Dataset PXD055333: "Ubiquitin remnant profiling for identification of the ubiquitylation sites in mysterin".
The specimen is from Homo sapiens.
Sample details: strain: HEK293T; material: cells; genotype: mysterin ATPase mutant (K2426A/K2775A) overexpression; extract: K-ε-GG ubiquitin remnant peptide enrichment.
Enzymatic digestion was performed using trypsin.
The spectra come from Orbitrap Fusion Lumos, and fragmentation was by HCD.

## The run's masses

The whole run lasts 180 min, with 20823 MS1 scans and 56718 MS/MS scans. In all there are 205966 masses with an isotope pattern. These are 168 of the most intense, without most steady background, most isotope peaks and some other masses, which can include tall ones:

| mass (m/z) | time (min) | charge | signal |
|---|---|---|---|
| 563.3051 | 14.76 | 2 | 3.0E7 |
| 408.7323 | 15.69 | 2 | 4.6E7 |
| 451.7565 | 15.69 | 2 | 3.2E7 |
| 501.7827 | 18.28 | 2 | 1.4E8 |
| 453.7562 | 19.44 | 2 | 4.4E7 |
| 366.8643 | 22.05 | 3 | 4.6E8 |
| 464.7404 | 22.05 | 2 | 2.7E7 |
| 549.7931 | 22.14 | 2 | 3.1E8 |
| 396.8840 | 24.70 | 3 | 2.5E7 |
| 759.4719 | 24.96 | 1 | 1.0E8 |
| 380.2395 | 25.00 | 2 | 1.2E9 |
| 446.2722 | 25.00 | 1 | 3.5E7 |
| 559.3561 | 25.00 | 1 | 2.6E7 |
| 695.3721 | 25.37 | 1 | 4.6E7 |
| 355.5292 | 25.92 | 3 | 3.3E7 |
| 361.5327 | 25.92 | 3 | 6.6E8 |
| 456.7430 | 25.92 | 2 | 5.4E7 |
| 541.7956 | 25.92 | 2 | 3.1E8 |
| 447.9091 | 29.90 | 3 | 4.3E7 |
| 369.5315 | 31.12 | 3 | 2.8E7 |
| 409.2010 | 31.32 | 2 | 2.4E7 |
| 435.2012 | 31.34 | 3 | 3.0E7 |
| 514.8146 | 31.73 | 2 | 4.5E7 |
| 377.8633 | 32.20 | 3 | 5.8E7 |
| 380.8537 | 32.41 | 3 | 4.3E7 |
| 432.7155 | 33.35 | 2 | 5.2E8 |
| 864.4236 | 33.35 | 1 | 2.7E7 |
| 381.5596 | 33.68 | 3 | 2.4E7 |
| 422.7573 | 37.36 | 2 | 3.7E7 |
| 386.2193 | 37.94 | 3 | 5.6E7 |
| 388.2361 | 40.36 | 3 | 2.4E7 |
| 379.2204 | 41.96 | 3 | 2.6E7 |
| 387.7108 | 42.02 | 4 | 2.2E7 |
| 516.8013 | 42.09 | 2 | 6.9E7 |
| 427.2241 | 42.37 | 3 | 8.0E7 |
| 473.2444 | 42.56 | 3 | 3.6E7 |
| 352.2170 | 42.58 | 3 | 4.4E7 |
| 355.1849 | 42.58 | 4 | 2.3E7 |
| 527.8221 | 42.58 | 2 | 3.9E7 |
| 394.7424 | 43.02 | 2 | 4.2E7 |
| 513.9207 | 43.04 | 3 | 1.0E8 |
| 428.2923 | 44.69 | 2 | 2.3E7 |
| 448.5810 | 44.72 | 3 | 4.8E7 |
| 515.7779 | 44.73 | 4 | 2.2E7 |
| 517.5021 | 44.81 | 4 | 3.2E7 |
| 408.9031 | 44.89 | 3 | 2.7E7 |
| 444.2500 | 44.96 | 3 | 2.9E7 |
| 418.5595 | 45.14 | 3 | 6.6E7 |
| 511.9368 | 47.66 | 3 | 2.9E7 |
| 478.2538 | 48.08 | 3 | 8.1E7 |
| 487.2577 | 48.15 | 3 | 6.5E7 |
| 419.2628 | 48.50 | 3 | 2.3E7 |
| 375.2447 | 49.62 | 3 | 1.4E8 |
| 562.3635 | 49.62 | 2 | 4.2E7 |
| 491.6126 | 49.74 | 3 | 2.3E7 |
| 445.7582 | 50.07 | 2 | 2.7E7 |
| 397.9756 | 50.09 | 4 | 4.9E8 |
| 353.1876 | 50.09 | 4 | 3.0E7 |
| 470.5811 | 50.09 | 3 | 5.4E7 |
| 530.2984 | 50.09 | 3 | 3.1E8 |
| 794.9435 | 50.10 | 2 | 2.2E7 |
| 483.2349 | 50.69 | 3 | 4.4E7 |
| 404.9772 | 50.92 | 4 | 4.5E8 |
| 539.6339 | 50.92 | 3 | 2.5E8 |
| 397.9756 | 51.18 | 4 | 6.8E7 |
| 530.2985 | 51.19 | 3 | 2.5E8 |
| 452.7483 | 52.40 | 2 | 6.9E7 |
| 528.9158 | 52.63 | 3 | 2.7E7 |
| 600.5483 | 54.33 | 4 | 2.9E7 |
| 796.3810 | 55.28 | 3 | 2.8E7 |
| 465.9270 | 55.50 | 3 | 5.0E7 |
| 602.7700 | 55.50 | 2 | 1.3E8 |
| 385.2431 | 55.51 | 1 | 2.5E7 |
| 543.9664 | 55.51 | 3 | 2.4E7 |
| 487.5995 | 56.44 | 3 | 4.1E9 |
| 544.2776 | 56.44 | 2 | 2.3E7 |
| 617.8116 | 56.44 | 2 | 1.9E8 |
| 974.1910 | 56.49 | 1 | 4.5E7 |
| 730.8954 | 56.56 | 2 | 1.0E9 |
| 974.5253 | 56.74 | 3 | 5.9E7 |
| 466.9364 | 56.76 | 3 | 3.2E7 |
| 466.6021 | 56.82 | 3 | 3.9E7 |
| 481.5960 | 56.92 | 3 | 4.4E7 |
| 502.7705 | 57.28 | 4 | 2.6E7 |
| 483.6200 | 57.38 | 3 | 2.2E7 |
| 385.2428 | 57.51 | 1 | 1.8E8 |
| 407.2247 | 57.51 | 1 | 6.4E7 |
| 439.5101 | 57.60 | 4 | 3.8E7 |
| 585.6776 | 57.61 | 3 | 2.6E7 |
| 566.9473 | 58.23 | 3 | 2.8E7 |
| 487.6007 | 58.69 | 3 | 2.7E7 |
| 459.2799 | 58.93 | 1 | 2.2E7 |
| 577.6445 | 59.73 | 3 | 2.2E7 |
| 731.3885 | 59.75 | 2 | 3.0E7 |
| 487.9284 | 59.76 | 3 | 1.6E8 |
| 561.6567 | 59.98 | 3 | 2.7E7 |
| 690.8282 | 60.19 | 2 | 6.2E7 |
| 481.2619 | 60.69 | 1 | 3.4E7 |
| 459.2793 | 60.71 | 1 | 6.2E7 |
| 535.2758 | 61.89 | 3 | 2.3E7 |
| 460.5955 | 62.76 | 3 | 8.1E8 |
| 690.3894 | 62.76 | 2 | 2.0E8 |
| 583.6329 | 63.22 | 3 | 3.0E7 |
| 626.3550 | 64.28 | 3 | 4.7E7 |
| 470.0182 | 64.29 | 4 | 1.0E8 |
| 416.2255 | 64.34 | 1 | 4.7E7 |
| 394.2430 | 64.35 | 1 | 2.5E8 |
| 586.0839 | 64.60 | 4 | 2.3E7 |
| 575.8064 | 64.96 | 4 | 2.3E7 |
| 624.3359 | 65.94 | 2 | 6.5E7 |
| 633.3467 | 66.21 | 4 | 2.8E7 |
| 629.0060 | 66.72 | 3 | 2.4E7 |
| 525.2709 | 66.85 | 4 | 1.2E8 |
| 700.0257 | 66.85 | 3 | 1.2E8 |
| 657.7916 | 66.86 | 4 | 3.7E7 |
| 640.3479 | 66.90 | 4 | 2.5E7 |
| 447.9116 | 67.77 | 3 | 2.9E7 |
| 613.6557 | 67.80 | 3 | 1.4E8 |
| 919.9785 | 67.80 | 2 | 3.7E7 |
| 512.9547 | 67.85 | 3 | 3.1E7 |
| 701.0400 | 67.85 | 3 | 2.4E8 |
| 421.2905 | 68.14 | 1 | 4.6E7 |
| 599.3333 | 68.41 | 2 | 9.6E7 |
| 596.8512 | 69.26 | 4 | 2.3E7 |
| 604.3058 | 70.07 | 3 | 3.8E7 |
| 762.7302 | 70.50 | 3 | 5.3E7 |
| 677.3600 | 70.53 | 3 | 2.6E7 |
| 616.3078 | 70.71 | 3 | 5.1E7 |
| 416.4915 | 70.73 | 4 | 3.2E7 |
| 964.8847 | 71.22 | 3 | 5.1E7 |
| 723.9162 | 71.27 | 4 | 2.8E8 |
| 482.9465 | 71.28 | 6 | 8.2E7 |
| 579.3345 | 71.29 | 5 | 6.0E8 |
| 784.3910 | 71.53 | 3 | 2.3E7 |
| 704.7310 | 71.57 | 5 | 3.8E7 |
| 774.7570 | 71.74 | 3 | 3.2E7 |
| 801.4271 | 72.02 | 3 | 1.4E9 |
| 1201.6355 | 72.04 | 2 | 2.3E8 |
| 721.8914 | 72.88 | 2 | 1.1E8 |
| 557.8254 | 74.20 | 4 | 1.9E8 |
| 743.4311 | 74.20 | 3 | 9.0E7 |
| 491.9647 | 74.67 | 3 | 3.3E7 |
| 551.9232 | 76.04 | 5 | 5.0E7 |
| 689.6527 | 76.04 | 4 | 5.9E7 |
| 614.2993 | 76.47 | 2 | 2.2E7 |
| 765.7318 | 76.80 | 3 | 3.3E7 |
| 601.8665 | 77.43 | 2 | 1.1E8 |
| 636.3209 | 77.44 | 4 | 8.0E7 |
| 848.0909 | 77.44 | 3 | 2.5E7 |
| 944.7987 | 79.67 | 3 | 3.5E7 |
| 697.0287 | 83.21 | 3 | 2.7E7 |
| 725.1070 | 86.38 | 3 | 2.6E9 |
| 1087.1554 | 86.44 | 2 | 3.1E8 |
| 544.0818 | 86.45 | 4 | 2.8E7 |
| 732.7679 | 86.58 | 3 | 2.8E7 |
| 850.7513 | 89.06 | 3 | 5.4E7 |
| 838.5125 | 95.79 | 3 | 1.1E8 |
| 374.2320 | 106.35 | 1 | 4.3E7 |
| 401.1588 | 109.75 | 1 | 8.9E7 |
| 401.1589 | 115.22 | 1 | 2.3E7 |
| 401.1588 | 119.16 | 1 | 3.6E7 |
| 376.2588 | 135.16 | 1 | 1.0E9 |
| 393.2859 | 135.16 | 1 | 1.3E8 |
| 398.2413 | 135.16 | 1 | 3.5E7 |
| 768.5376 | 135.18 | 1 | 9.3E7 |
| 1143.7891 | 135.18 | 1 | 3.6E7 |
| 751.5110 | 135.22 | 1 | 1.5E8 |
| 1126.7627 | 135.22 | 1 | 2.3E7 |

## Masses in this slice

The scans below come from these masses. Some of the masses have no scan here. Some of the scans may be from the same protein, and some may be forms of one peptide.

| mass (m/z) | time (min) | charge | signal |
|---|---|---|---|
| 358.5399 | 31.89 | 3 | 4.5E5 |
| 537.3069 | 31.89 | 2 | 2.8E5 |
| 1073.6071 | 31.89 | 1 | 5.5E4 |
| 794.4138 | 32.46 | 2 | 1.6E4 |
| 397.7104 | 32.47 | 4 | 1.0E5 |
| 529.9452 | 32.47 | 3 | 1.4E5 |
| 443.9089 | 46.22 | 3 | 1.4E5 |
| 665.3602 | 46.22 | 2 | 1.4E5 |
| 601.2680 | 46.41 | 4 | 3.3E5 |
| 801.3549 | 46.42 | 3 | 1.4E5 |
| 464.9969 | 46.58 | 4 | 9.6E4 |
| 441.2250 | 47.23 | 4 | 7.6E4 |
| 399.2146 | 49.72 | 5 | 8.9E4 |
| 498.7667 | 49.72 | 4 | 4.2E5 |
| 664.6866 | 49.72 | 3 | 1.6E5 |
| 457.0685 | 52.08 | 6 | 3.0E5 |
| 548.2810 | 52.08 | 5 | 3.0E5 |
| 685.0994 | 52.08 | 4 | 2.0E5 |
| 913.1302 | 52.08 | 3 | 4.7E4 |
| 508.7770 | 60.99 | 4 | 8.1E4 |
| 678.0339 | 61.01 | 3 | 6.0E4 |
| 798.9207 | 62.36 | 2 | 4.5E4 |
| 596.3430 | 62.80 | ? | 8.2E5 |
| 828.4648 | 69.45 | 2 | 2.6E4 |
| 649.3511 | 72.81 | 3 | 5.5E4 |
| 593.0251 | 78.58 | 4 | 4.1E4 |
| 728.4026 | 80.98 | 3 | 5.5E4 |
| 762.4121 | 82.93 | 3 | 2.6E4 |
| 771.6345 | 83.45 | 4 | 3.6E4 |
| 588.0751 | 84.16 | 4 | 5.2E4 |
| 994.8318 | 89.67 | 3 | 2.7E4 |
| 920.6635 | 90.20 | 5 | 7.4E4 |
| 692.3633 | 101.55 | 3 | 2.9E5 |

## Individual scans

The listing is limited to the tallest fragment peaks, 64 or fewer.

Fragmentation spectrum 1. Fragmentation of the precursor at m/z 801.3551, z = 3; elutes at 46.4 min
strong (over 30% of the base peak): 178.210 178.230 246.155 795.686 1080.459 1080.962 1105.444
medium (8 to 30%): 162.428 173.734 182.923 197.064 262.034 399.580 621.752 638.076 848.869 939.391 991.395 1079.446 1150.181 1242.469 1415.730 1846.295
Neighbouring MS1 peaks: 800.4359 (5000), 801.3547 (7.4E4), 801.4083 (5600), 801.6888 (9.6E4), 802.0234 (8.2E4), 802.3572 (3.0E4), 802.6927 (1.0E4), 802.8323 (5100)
Proposed peptide: K[GG]PDAYTEQLHNEEENEDAR
Estimated confidence: 90%
Source protein: Proton-transporting V-type ATPase complex assembly regulator TMEM9 (TMEM9, Q9P0T7)
Identified fragments: 246.155 y2, 621.752 y10++, 795.686 p-NH3+++, 991.395 y8, 1080.459 y18++, 1080.962 y18++ M+1, 1105.444 y9

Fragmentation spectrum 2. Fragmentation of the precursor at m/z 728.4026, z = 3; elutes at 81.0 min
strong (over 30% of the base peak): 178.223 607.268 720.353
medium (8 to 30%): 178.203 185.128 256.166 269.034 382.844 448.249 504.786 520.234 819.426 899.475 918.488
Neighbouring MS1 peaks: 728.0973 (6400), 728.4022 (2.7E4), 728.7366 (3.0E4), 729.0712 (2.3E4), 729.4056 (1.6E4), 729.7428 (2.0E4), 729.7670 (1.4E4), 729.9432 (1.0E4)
Proposed peptide: IAAPLTK[GG]VDEIVVLSGDNSK
Estimated confidence: 90%
Source protein: Flotillin-2 (FLOT2, Q14254)
Identified fragments: 185.128 b2, 256.166 b3, 520.234 y5, 607.268 y6, 720.353 y7, 819.426 y8, 918.488 y9

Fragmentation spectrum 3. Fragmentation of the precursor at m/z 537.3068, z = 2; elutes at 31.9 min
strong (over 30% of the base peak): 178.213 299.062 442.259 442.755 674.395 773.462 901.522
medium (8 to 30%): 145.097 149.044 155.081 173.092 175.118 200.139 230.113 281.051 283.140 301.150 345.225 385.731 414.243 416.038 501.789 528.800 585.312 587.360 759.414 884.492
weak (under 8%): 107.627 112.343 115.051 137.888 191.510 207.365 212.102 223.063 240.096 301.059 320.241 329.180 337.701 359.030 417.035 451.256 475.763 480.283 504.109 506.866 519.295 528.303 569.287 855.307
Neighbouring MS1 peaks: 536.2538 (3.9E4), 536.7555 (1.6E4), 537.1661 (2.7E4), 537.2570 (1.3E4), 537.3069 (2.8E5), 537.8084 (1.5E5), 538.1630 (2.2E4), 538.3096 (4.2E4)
Proposed peptide: ATQVSK[GG]GIR
Estimated confidence: 99%
Source protein: Gelsolin (GSN, P06396)
Identified fragments: 145.097 a2, 155.081 b2-H2O, 173.092 b2, 175.118 y1, 212.102 int TQ-H2O, 230.113 int TQ, 283.140 b3-H2O, 301.150 b3, 329.180 int TQV, 337.701 y5++, 345.225 y3, 442.259 y7-H2O++, 442.755 y7-NH3++, 501.789 y8++, 528.303 p-H2O++, 528.800 p-NH3++, 587.360 y4, 674.395 y5, 773.462 y6, 884.492 y7-NH3, 901.522 y7

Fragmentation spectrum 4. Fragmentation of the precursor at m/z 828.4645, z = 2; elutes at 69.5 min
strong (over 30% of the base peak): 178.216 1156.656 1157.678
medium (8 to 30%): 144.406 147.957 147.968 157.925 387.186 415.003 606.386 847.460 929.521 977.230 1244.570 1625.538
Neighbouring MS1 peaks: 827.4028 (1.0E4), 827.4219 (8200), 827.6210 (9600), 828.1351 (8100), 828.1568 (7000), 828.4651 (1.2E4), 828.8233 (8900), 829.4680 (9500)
Proposed peptide: SLGEIPIVESEIK[GG]K
Estimated confidence: 55%
Source protein: Coatomer subunit beta (COPB1, P53618), if the peptide is right
Identified fragments: 387.186 b4, 847.460 y6, 1156.656 y9

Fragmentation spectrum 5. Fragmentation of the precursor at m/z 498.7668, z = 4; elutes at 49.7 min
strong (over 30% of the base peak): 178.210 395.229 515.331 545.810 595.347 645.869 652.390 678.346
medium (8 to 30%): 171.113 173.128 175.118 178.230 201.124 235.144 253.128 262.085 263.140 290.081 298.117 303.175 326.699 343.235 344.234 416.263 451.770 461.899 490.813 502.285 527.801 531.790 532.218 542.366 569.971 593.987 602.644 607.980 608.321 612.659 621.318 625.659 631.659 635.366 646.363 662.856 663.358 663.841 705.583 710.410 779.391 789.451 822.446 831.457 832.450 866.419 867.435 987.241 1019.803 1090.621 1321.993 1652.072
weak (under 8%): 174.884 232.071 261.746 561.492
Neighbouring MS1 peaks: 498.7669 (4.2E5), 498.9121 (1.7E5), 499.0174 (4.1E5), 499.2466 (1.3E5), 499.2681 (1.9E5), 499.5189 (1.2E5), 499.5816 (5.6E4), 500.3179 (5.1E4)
Proposed peptide: VAC[Carbamidomethyl]EK[GG]TVSTLHHVLQR
Estimated confidence: 99%
Source protein: Pyridoxal kinase (PDXK, O00764)
Identified fragments: 171.113 b2, 173.128 int TV-CO, 175.118 y1, 201.124 int TV, 262.085 int C[Carbamidomethyl]E-CO, 290.081 int C[Carbamidomethyl]E, 303.175 y2, 326.699 y5++, 395.229 y6++, 416.263 y3, 451.770 y7++, 515.331 y4, 532.218 int C[Carbamidomethyl]EK[GG], 545.810 y9++, 595.347 y10++, 607.980 y14+++, 631.659 y15+++, 635.366 y5-NH3, 645.869 y11++, 652.390 y5, 789.451 y6, 822.446 y13-H2O++, 831.457 y13++, 1090.621 y9

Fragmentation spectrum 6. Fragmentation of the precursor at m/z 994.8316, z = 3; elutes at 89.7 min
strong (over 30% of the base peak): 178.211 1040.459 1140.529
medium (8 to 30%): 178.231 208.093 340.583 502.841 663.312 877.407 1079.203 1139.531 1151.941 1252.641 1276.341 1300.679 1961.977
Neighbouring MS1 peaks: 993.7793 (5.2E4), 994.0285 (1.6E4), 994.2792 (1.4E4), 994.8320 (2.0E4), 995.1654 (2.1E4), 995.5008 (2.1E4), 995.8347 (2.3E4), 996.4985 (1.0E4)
Proposed peptide: ANVK[GG]VASTEN[Deamidated]GIIFGNIVYDVSGAASDR
Estimated confidence: 45%
Other candidates: AN[Deamidated]VK[GG]VASTENGIIFGNIVYDVSGAASDR - 10%; ANVK[GG]VASTENGIIFGN[Deamidated]IVYDVSGAASDR - 5%
Source protein: Coatomer subunit beta (COPB1, P53618), if the peptide is right
Identified fragments for the leading candidate: 663.312 y7, 877.407 y9, 1040.459 y10, 1139.531 y11, 1140.529 y11 M+1, 1252.641 y12

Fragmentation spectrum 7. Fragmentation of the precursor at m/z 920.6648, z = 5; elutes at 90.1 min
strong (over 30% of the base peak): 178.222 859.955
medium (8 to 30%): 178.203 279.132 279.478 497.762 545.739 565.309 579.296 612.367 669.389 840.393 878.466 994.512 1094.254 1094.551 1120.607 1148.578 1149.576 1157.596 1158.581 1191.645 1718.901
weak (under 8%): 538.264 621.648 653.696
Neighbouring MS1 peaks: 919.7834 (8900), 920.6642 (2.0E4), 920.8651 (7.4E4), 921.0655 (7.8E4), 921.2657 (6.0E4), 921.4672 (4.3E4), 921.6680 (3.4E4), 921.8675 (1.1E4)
Proposed peptide: RGWVLGPNNYYSFASQQQKPEDTTIPSTELAK[GG]QVIEYAR
Estimated confidence: 60%
Source protein: 26S proteasome non-ATPase regulatory subunit 8 (PSMD8, P48556), if the peptide is right
Identified fragments: 497.762 b9++, 538.264 y4, 579.296 b10++, 612.367 b5, 669.389 b6, 859.955 y14++, 878.466 y7, 994.512 b9, 1120.607 y8, 1157.596 b10, 1191.645 y9, 1718.901 y14

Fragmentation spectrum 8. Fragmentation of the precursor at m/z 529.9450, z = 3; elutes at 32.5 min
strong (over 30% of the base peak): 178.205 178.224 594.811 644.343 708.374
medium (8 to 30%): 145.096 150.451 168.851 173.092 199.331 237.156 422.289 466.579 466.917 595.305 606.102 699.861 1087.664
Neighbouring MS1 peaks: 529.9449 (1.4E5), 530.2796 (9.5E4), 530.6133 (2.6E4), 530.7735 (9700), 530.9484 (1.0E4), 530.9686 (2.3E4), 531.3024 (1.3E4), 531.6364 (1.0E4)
Proposed peptide: ATQVSK[GG]GIRDNER
Estimated confidence: 90%
Source protein: Gelsolin (GSN, P06396)
Identified fragments: 145.096 a2, 173.092 b2, 594.811 y9++, 644.343 y10++, 699.861 y11-NH3++, 708.374 y11++

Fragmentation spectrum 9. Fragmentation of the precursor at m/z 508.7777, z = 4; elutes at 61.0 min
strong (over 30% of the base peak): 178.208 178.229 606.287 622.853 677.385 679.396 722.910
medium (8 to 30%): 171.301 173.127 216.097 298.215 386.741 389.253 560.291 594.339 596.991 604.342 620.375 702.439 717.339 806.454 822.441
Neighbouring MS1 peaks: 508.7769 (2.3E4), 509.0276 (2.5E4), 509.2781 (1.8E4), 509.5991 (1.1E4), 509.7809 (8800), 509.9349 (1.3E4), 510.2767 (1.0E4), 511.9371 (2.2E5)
Proposed peptide: SQGMALSLGDKINLSQK[GG]K
Estimated confidence: 85%
Other candidates: SQGMALSLGDKINLSQKK[GG] - 5%
Source protein: Coatomer subunit beta (COPB1, P53618)
Identified fragments for the leading candidate: 216.097 b2, 389.253 y2, 594.339 y9++, 604.342 y4, 622.853 y10++, 679.396 y11++, 722.910 y12++, 806.454 y14-NH3++

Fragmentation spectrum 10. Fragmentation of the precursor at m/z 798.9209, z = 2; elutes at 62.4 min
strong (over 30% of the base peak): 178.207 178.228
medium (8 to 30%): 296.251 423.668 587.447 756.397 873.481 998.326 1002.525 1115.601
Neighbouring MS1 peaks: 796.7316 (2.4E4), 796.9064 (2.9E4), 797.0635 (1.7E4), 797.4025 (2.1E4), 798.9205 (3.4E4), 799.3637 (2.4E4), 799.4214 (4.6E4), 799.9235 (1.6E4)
Proposed peptide: [Gln->pyro-Glu]-QK[GG]QLEETNLQLR
Estimated confidence: 90%
Source protein: Progesterone-induced-blocking factor 1 (PIBF1, Q8WXW3)
Identified fragments: 873.481 y7, 1002.525 y8, 1115.601 y9

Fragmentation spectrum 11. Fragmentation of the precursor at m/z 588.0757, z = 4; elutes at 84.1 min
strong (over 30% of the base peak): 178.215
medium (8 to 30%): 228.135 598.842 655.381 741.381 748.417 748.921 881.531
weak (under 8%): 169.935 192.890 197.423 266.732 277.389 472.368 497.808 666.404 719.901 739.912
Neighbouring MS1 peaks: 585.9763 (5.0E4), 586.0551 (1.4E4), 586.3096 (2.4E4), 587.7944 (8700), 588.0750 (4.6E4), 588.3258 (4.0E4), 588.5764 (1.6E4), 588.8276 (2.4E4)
Proposed peptide: INLEAAELGEISDIHTK[GG]LLR
Estimated confidence: 90%
Source protein: Serine/threonine-protein kinase TBK1 (TBK1, Q9UHD2)
Identified fragments: 228.135 b2, 497.808 y7++, 598.842 y9++, 655.381 y10++, 719.901 y11++, 739.912 y12-NH3++, 741.381 b7, 748.417 y12++, 748.921 y12++ M+1, 881.531 y6

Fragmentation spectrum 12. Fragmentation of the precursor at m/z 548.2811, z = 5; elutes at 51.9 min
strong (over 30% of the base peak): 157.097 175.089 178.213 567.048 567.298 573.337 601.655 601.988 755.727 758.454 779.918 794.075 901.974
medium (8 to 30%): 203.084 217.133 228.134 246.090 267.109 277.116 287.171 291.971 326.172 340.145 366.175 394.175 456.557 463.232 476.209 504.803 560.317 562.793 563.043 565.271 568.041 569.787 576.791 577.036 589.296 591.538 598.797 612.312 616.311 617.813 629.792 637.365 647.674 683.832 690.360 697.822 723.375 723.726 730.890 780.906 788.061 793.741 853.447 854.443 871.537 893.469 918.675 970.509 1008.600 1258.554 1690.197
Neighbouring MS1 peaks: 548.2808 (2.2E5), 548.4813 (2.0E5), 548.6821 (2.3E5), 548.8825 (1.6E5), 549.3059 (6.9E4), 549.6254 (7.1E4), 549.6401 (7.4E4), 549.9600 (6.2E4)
Proposed peptide: GVAMNPVEHPFGGGNHQHIGKPSTIR
Estimated confidence: 99%
Source protein: Large ribosomal subunit protein uL2 (RPL8, P62917)
Identified fragments: 157.097 b2, 175.089 int AM-CO, 203.084 int AM, 228.134 b3, 246.090 int MN, 267.109 int EH, 287.171 y5++, 326.172 int PVE, 366.175 int VEH, 463.232 int PVEH, 504.803 y9++, 560.317 y10-NH3++, 573.337 y5, 601.655 y17+++, 601.988 y17+++ M+1, 637.365 y11++, 690.360 y19+++, 723.375 y20+++, 755.727 y21+++, 758.454 y7, 779.918 y15++, 793.741 y22+++, 794.075 y22+++ M+1, 853.447 y16++, 871.537 y8, 893.469 y17-NH3++, 901.974 y17++, 970.509 y18++, 1008.600 y9

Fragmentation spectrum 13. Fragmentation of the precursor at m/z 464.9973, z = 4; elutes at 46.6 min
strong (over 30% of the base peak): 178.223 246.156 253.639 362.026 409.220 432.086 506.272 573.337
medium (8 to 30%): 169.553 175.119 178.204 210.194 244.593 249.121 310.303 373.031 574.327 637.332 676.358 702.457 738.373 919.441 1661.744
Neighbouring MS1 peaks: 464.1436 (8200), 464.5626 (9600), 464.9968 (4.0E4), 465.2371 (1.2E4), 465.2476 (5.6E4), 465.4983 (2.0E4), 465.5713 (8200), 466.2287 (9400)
Proposed peptide: KKYGLFK[GG]EENPYAR
Estimated confidence: 45%
Other candidates: K[GG]KYGLFKEENPYAR - 25%; KK[GG]YGLFKEENPYAR - 20%
Source protein: Pituitary tumor-transforming gene 1 protein-interacting protein (PTTG1IP, P53801)
Identified fragments for the leading candidate: 175.119 y1, 246.156 y2, 253.639 y4++, 409.220 y3, 506.272 y4, 573.337 b5-NH3, 676.358 b10++

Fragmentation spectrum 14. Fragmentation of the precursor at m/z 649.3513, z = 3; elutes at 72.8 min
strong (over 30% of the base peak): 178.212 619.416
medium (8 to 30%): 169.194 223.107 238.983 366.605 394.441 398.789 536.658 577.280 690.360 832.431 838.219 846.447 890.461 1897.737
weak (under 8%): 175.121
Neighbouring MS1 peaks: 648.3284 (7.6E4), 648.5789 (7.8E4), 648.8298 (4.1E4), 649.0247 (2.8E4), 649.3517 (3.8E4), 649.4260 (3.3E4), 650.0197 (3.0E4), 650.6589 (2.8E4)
Proposed peptide: ALAK[GG]TGAESISLLELC[Carbamidomethyl]R
Estimated confidence: 90%
Source protein: Double-strand-break repair protein rad21 homolog (RAD21, O60216)
Identified fragments: 175.121 y1, 577.280 y4, 690.360 y5, 890.461 y7

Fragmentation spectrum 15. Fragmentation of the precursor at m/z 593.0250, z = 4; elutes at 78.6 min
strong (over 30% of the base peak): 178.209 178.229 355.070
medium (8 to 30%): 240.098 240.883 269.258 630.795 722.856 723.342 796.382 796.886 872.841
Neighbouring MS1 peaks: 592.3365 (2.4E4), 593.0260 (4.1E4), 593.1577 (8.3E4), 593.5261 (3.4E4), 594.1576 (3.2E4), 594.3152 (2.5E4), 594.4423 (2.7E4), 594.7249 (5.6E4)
Proposed peptide: QQMQDFFLAHK[GG]DEEWFR
Estimated confidence: 60%
Source protein: Serrate RNA effector molecule homolog (SRRT, Q9BXP5), if the peptide is right
Identified fragments: 240.098 b2-NH3, 630.795 y8++, 722.856 y10++, 796.382 y11++, 796.886 y11++ M+1

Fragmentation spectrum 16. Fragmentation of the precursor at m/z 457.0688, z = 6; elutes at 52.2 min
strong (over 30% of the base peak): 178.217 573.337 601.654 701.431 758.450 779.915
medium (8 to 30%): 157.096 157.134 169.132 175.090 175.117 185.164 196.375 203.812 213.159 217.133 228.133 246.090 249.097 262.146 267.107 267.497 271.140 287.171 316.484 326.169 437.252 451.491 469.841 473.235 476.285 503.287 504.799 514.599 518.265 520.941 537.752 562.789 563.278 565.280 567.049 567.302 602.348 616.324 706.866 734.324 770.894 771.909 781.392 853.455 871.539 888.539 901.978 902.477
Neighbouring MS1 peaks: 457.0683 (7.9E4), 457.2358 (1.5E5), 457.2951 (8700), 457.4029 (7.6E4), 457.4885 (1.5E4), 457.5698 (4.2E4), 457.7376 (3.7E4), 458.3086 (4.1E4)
The same neutral mass as scan 12, at another charge and at about the same time. Shared peaks include that scan's y5++, y7, y8, y9++, y15++, y16++, y17++ and y17+++.
Proposed peptide: GVAMNPVEHPFGGGNHQHIGKPSTIR
Estimated confidence: 90%
Source protein: Large ribosomal subunit protein uL2 (RPL8, P62917)
Identified fragments: 157.096 b2, 175.117 y1, 228.133 b3, 287.171 y5++, 326.169 int PVE, 476.285 y4, 504.799 y9++, 573.337 y5, 601.654 y17+++, 701.431 y6, 758.450 y7, 770.894 y15-H2O++, 779.915 y15++, 853.455 y16++, 871.539 y8, 901.978 y17++, 902.477 y17++ M+1

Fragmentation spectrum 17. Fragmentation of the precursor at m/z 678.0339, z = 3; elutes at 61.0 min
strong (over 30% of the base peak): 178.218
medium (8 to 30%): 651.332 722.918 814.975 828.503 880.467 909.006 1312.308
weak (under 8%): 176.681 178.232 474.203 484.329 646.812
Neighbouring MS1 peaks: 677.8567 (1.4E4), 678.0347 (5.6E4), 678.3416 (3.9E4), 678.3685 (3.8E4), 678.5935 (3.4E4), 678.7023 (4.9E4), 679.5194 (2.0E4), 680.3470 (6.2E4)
Proposed peptide: SQGMALSLGDKINLSQK[GG]K
Estimated confidence: 30%
Other candidates: SQGMALSLGDK[GG]INLSQKK - 25%
Source protein: Coatomer subunit beta (COPB1, P53618), if the peptide is right
Identified fragments for the leading candidate: 722.918 y12++, 814.975 y14++, 909.006 y16++

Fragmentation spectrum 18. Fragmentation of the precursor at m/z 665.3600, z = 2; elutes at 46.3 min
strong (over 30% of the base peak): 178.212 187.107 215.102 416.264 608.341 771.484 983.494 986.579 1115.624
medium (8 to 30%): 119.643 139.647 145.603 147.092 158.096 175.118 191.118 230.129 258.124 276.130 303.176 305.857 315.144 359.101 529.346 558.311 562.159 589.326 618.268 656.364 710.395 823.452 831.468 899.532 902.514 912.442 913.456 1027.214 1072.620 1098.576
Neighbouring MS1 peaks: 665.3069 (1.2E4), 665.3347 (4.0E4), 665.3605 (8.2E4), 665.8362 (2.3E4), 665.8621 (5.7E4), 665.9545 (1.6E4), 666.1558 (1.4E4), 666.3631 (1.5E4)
Proposed peptide: DVESQK[GG]ILQR
Estimated confidence: 99%
Source protein: Protein LSM12 (LSM12, Q3MHD2)
Identified fragments: 175.118 y1, 187.107 a2, 215.102 b2, 303.176 y2, 416.264 y3, 529.346 y4, 558.311 y8++, 656.364 p-H2O++, 771.484 y5, 899.532 y6, 986.579 y7, 1098.576 y8-NH3, 1115.624 y8

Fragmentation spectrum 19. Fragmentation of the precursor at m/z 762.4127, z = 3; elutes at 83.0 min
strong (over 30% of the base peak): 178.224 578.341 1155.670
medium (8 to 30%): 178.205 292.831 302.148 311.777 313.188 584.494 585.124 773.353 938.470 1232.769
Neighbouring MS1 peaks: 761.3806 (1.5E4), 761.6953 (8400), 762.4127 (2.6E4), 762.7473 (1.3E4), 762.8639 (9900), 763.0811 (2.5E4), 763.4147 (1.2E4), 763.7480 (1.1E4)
Proposed peptide: LAQMEEAPLFPGESIK[GG]AIVK
Estimated confidence: 50%
Other candidates: LAQMEEAPLFPGESIKAIVK[GG] - 10%
Source protein: Phosphatidylinositol-3-phosphate phosphatase MTMR1 (MTMR1, Q13613), if the peptide is right
Identified fragments for the leading candidate: 302.148 int FPG, 313.188 b3, 578.341 y10++, 773.353 b7, 1155.670 y10

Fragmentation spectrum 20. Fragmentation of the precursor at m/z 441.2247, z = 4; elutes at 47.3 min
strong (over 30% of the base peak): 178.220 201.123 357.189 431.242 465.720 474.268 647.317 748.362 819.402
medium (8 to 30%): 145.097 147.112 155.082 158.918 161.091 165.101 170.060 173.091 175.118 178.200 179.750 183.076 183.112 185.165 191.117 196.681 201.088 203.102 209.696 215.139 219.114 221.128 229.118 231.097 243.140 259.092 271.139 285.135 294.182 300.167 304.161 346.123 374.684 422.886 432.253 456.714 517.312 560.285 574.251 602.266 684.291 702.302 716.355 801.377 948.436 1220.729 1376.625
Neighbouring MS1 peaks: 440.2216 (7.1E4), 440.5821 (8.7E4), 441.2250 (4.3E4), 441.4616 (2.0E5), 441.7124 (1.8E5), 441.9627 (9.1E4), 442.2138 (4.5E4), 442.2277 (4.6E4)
Proposed peptide: no confident match

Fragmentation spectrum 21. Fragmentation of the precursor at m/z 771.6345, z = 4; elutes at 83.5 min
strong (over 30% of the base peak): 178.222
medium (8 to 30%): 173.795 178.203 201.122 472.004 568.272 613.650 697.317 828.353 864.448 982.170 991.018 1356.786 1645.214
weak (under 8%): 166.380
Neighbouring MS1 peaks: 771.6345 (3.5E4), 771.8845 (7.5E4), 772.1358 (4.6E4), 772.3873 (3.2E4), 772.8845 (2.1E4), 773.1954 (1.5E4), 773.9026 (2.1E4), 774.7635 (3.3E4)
Proposed peptide: DIQTNVYIK[GG]HPVSLEQYLMEGSYNK
Estimated confidence: 60%
Source protein: 26S proteasome non-ATPase regulatory subunit 8 (PSMD8, P48556), if the peptide is right
Identified fragments: 201.122 a2, 568.272 y5, 697.317 y6, 828.353 y7

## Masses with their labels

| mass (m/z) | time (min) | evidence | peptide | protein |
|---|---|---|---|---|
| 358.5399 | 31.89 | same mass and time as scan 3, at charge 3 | ATQVSK[GG]GIR | GSN |
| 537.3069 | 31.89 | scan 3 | ATQVSK[GG]GIR | GSN |
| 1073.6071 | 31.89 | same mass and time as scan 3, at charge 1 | ATQVSK[GG]GIR | GSN |
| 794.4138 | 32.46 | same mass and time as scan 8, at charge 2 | ATQVSK[GG]GIRDNER | GSN |
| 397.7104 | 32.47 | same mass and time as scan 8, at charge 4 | ATQVSK[GG]GIRDNER | GSN |
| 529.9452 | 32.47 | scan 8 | ATQVSK[GG]GIRDNER | GSN |
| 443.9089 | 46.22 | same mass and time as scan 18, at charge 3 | DVESQK[GG]ILQR | LSM12 |
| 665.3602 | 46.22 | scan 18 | DVESQK[GG]ILQR | LSM12 |
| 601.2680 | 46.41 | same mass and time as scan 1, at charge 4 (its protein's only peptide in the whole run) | K[GG]PDAYTEQLHNEEENEDAR | TMEM9 (rests on one peptide) |
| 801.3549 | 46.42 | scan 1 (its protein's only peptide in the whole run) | K[GG]PDAYTEQLHNEEENEDAR | TMEM9 (rests on one peptide) |
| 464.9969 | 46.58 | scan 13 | KKYGLFK[GG]EENPYAR (site uncertain) | PTTG1IP |
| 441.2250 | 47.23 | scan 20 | not assigned | - |
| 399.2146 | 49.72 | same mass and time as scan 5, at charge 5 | VAC[Carbamidomethyl]EK[GG]TVSTLHHVLQR | PDXK |
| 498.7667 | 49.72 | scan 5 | VAC[Carbamidomethyl]EK[GG]TVSTLHHVLQR | PDXK |
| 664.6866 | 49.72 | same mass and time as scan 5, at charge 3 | VAC[Carbamidomethyl]EK[GG]TVSTLHHVLQR | PDXK |
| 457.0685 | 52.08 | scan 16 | GVAMNPVEHPFGGGNHQHIGKPSTIR | RPL8 |
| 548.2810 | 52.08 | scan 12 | GVAMNPVEHPFGGGNHQHIGKPSTIR | RPL8 |
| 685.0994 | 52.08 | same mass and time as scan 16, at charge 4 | GVAMNPVEHPFGGGNHQHIGKPSTIR | RPL8 |
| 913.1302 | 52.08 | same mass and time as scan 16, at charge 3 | GVAMNPVEHPFGGGNHQHIGKPSTIR | RPL8 |
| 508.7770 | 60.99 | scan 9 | SQGMALSLGDKINLSQK[GG]K (site uncertain) | COPB1 |
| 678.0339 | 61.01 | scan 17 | SQGMALSLGDKINLSQK[GG]K (only a guess) | COPB1, if the peptide is right |
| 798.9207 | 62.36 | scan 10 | [Gln->pyro-Glu]-QK[GG]QLEETNLQLR | PIBF1 |
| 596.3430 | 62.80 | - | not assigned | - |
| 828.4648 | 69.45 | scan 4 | SLGEIPIVESEIK[GG]K (uncertain) | COPB1, if the peptide is right |
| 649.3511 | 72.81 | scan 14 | ALAK[GG]TGAESISLLELC[Carbamidomethyl]R | RAD21 |
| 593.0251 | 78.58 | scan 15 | QQMQDFFLAHK[GG]DEEWFR (uncertain) | SRRT, if the peptide is right |
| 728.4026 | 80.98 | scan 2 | IAAPLTK[GG]VDEIVVLSGDNSK | FLOT2 |
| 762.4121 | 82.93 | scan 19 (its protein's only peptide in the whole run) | LAQMEEAPLFPGESIK[GG]AIVK (only a guess) | MTMR1, if the peptide is right (rests on one peptide) |
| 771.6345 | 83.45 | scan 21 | DIQTNVYIK[GG]HPVSLEQYLMEGSYNK (uncertain) | PSMD8, if the peptide is right |
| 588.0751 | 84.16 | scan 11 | INLEAAELGEISDIHTK[GG]LLR | TBK1 |
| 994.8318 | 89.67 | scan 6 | ANVK[GG]VASTEN[Deamidated]GIIFGNIVYDVSGAASDR (only a guess) | COPB1, if the peptide is right |
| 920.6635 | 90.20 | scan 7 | RGWVLGPNNYYSFASQQQKPEDTTIPSTELAK[GG]QVIEYAR (uncertain) | PSMD8, if the peptide is right |
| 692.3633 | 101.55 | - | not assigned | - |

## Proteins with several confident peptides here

- Scans 3 and 8: 2 peptides of Gelsolin (GSN, P06396). These scans cover residues 240-252 of its 782 residues.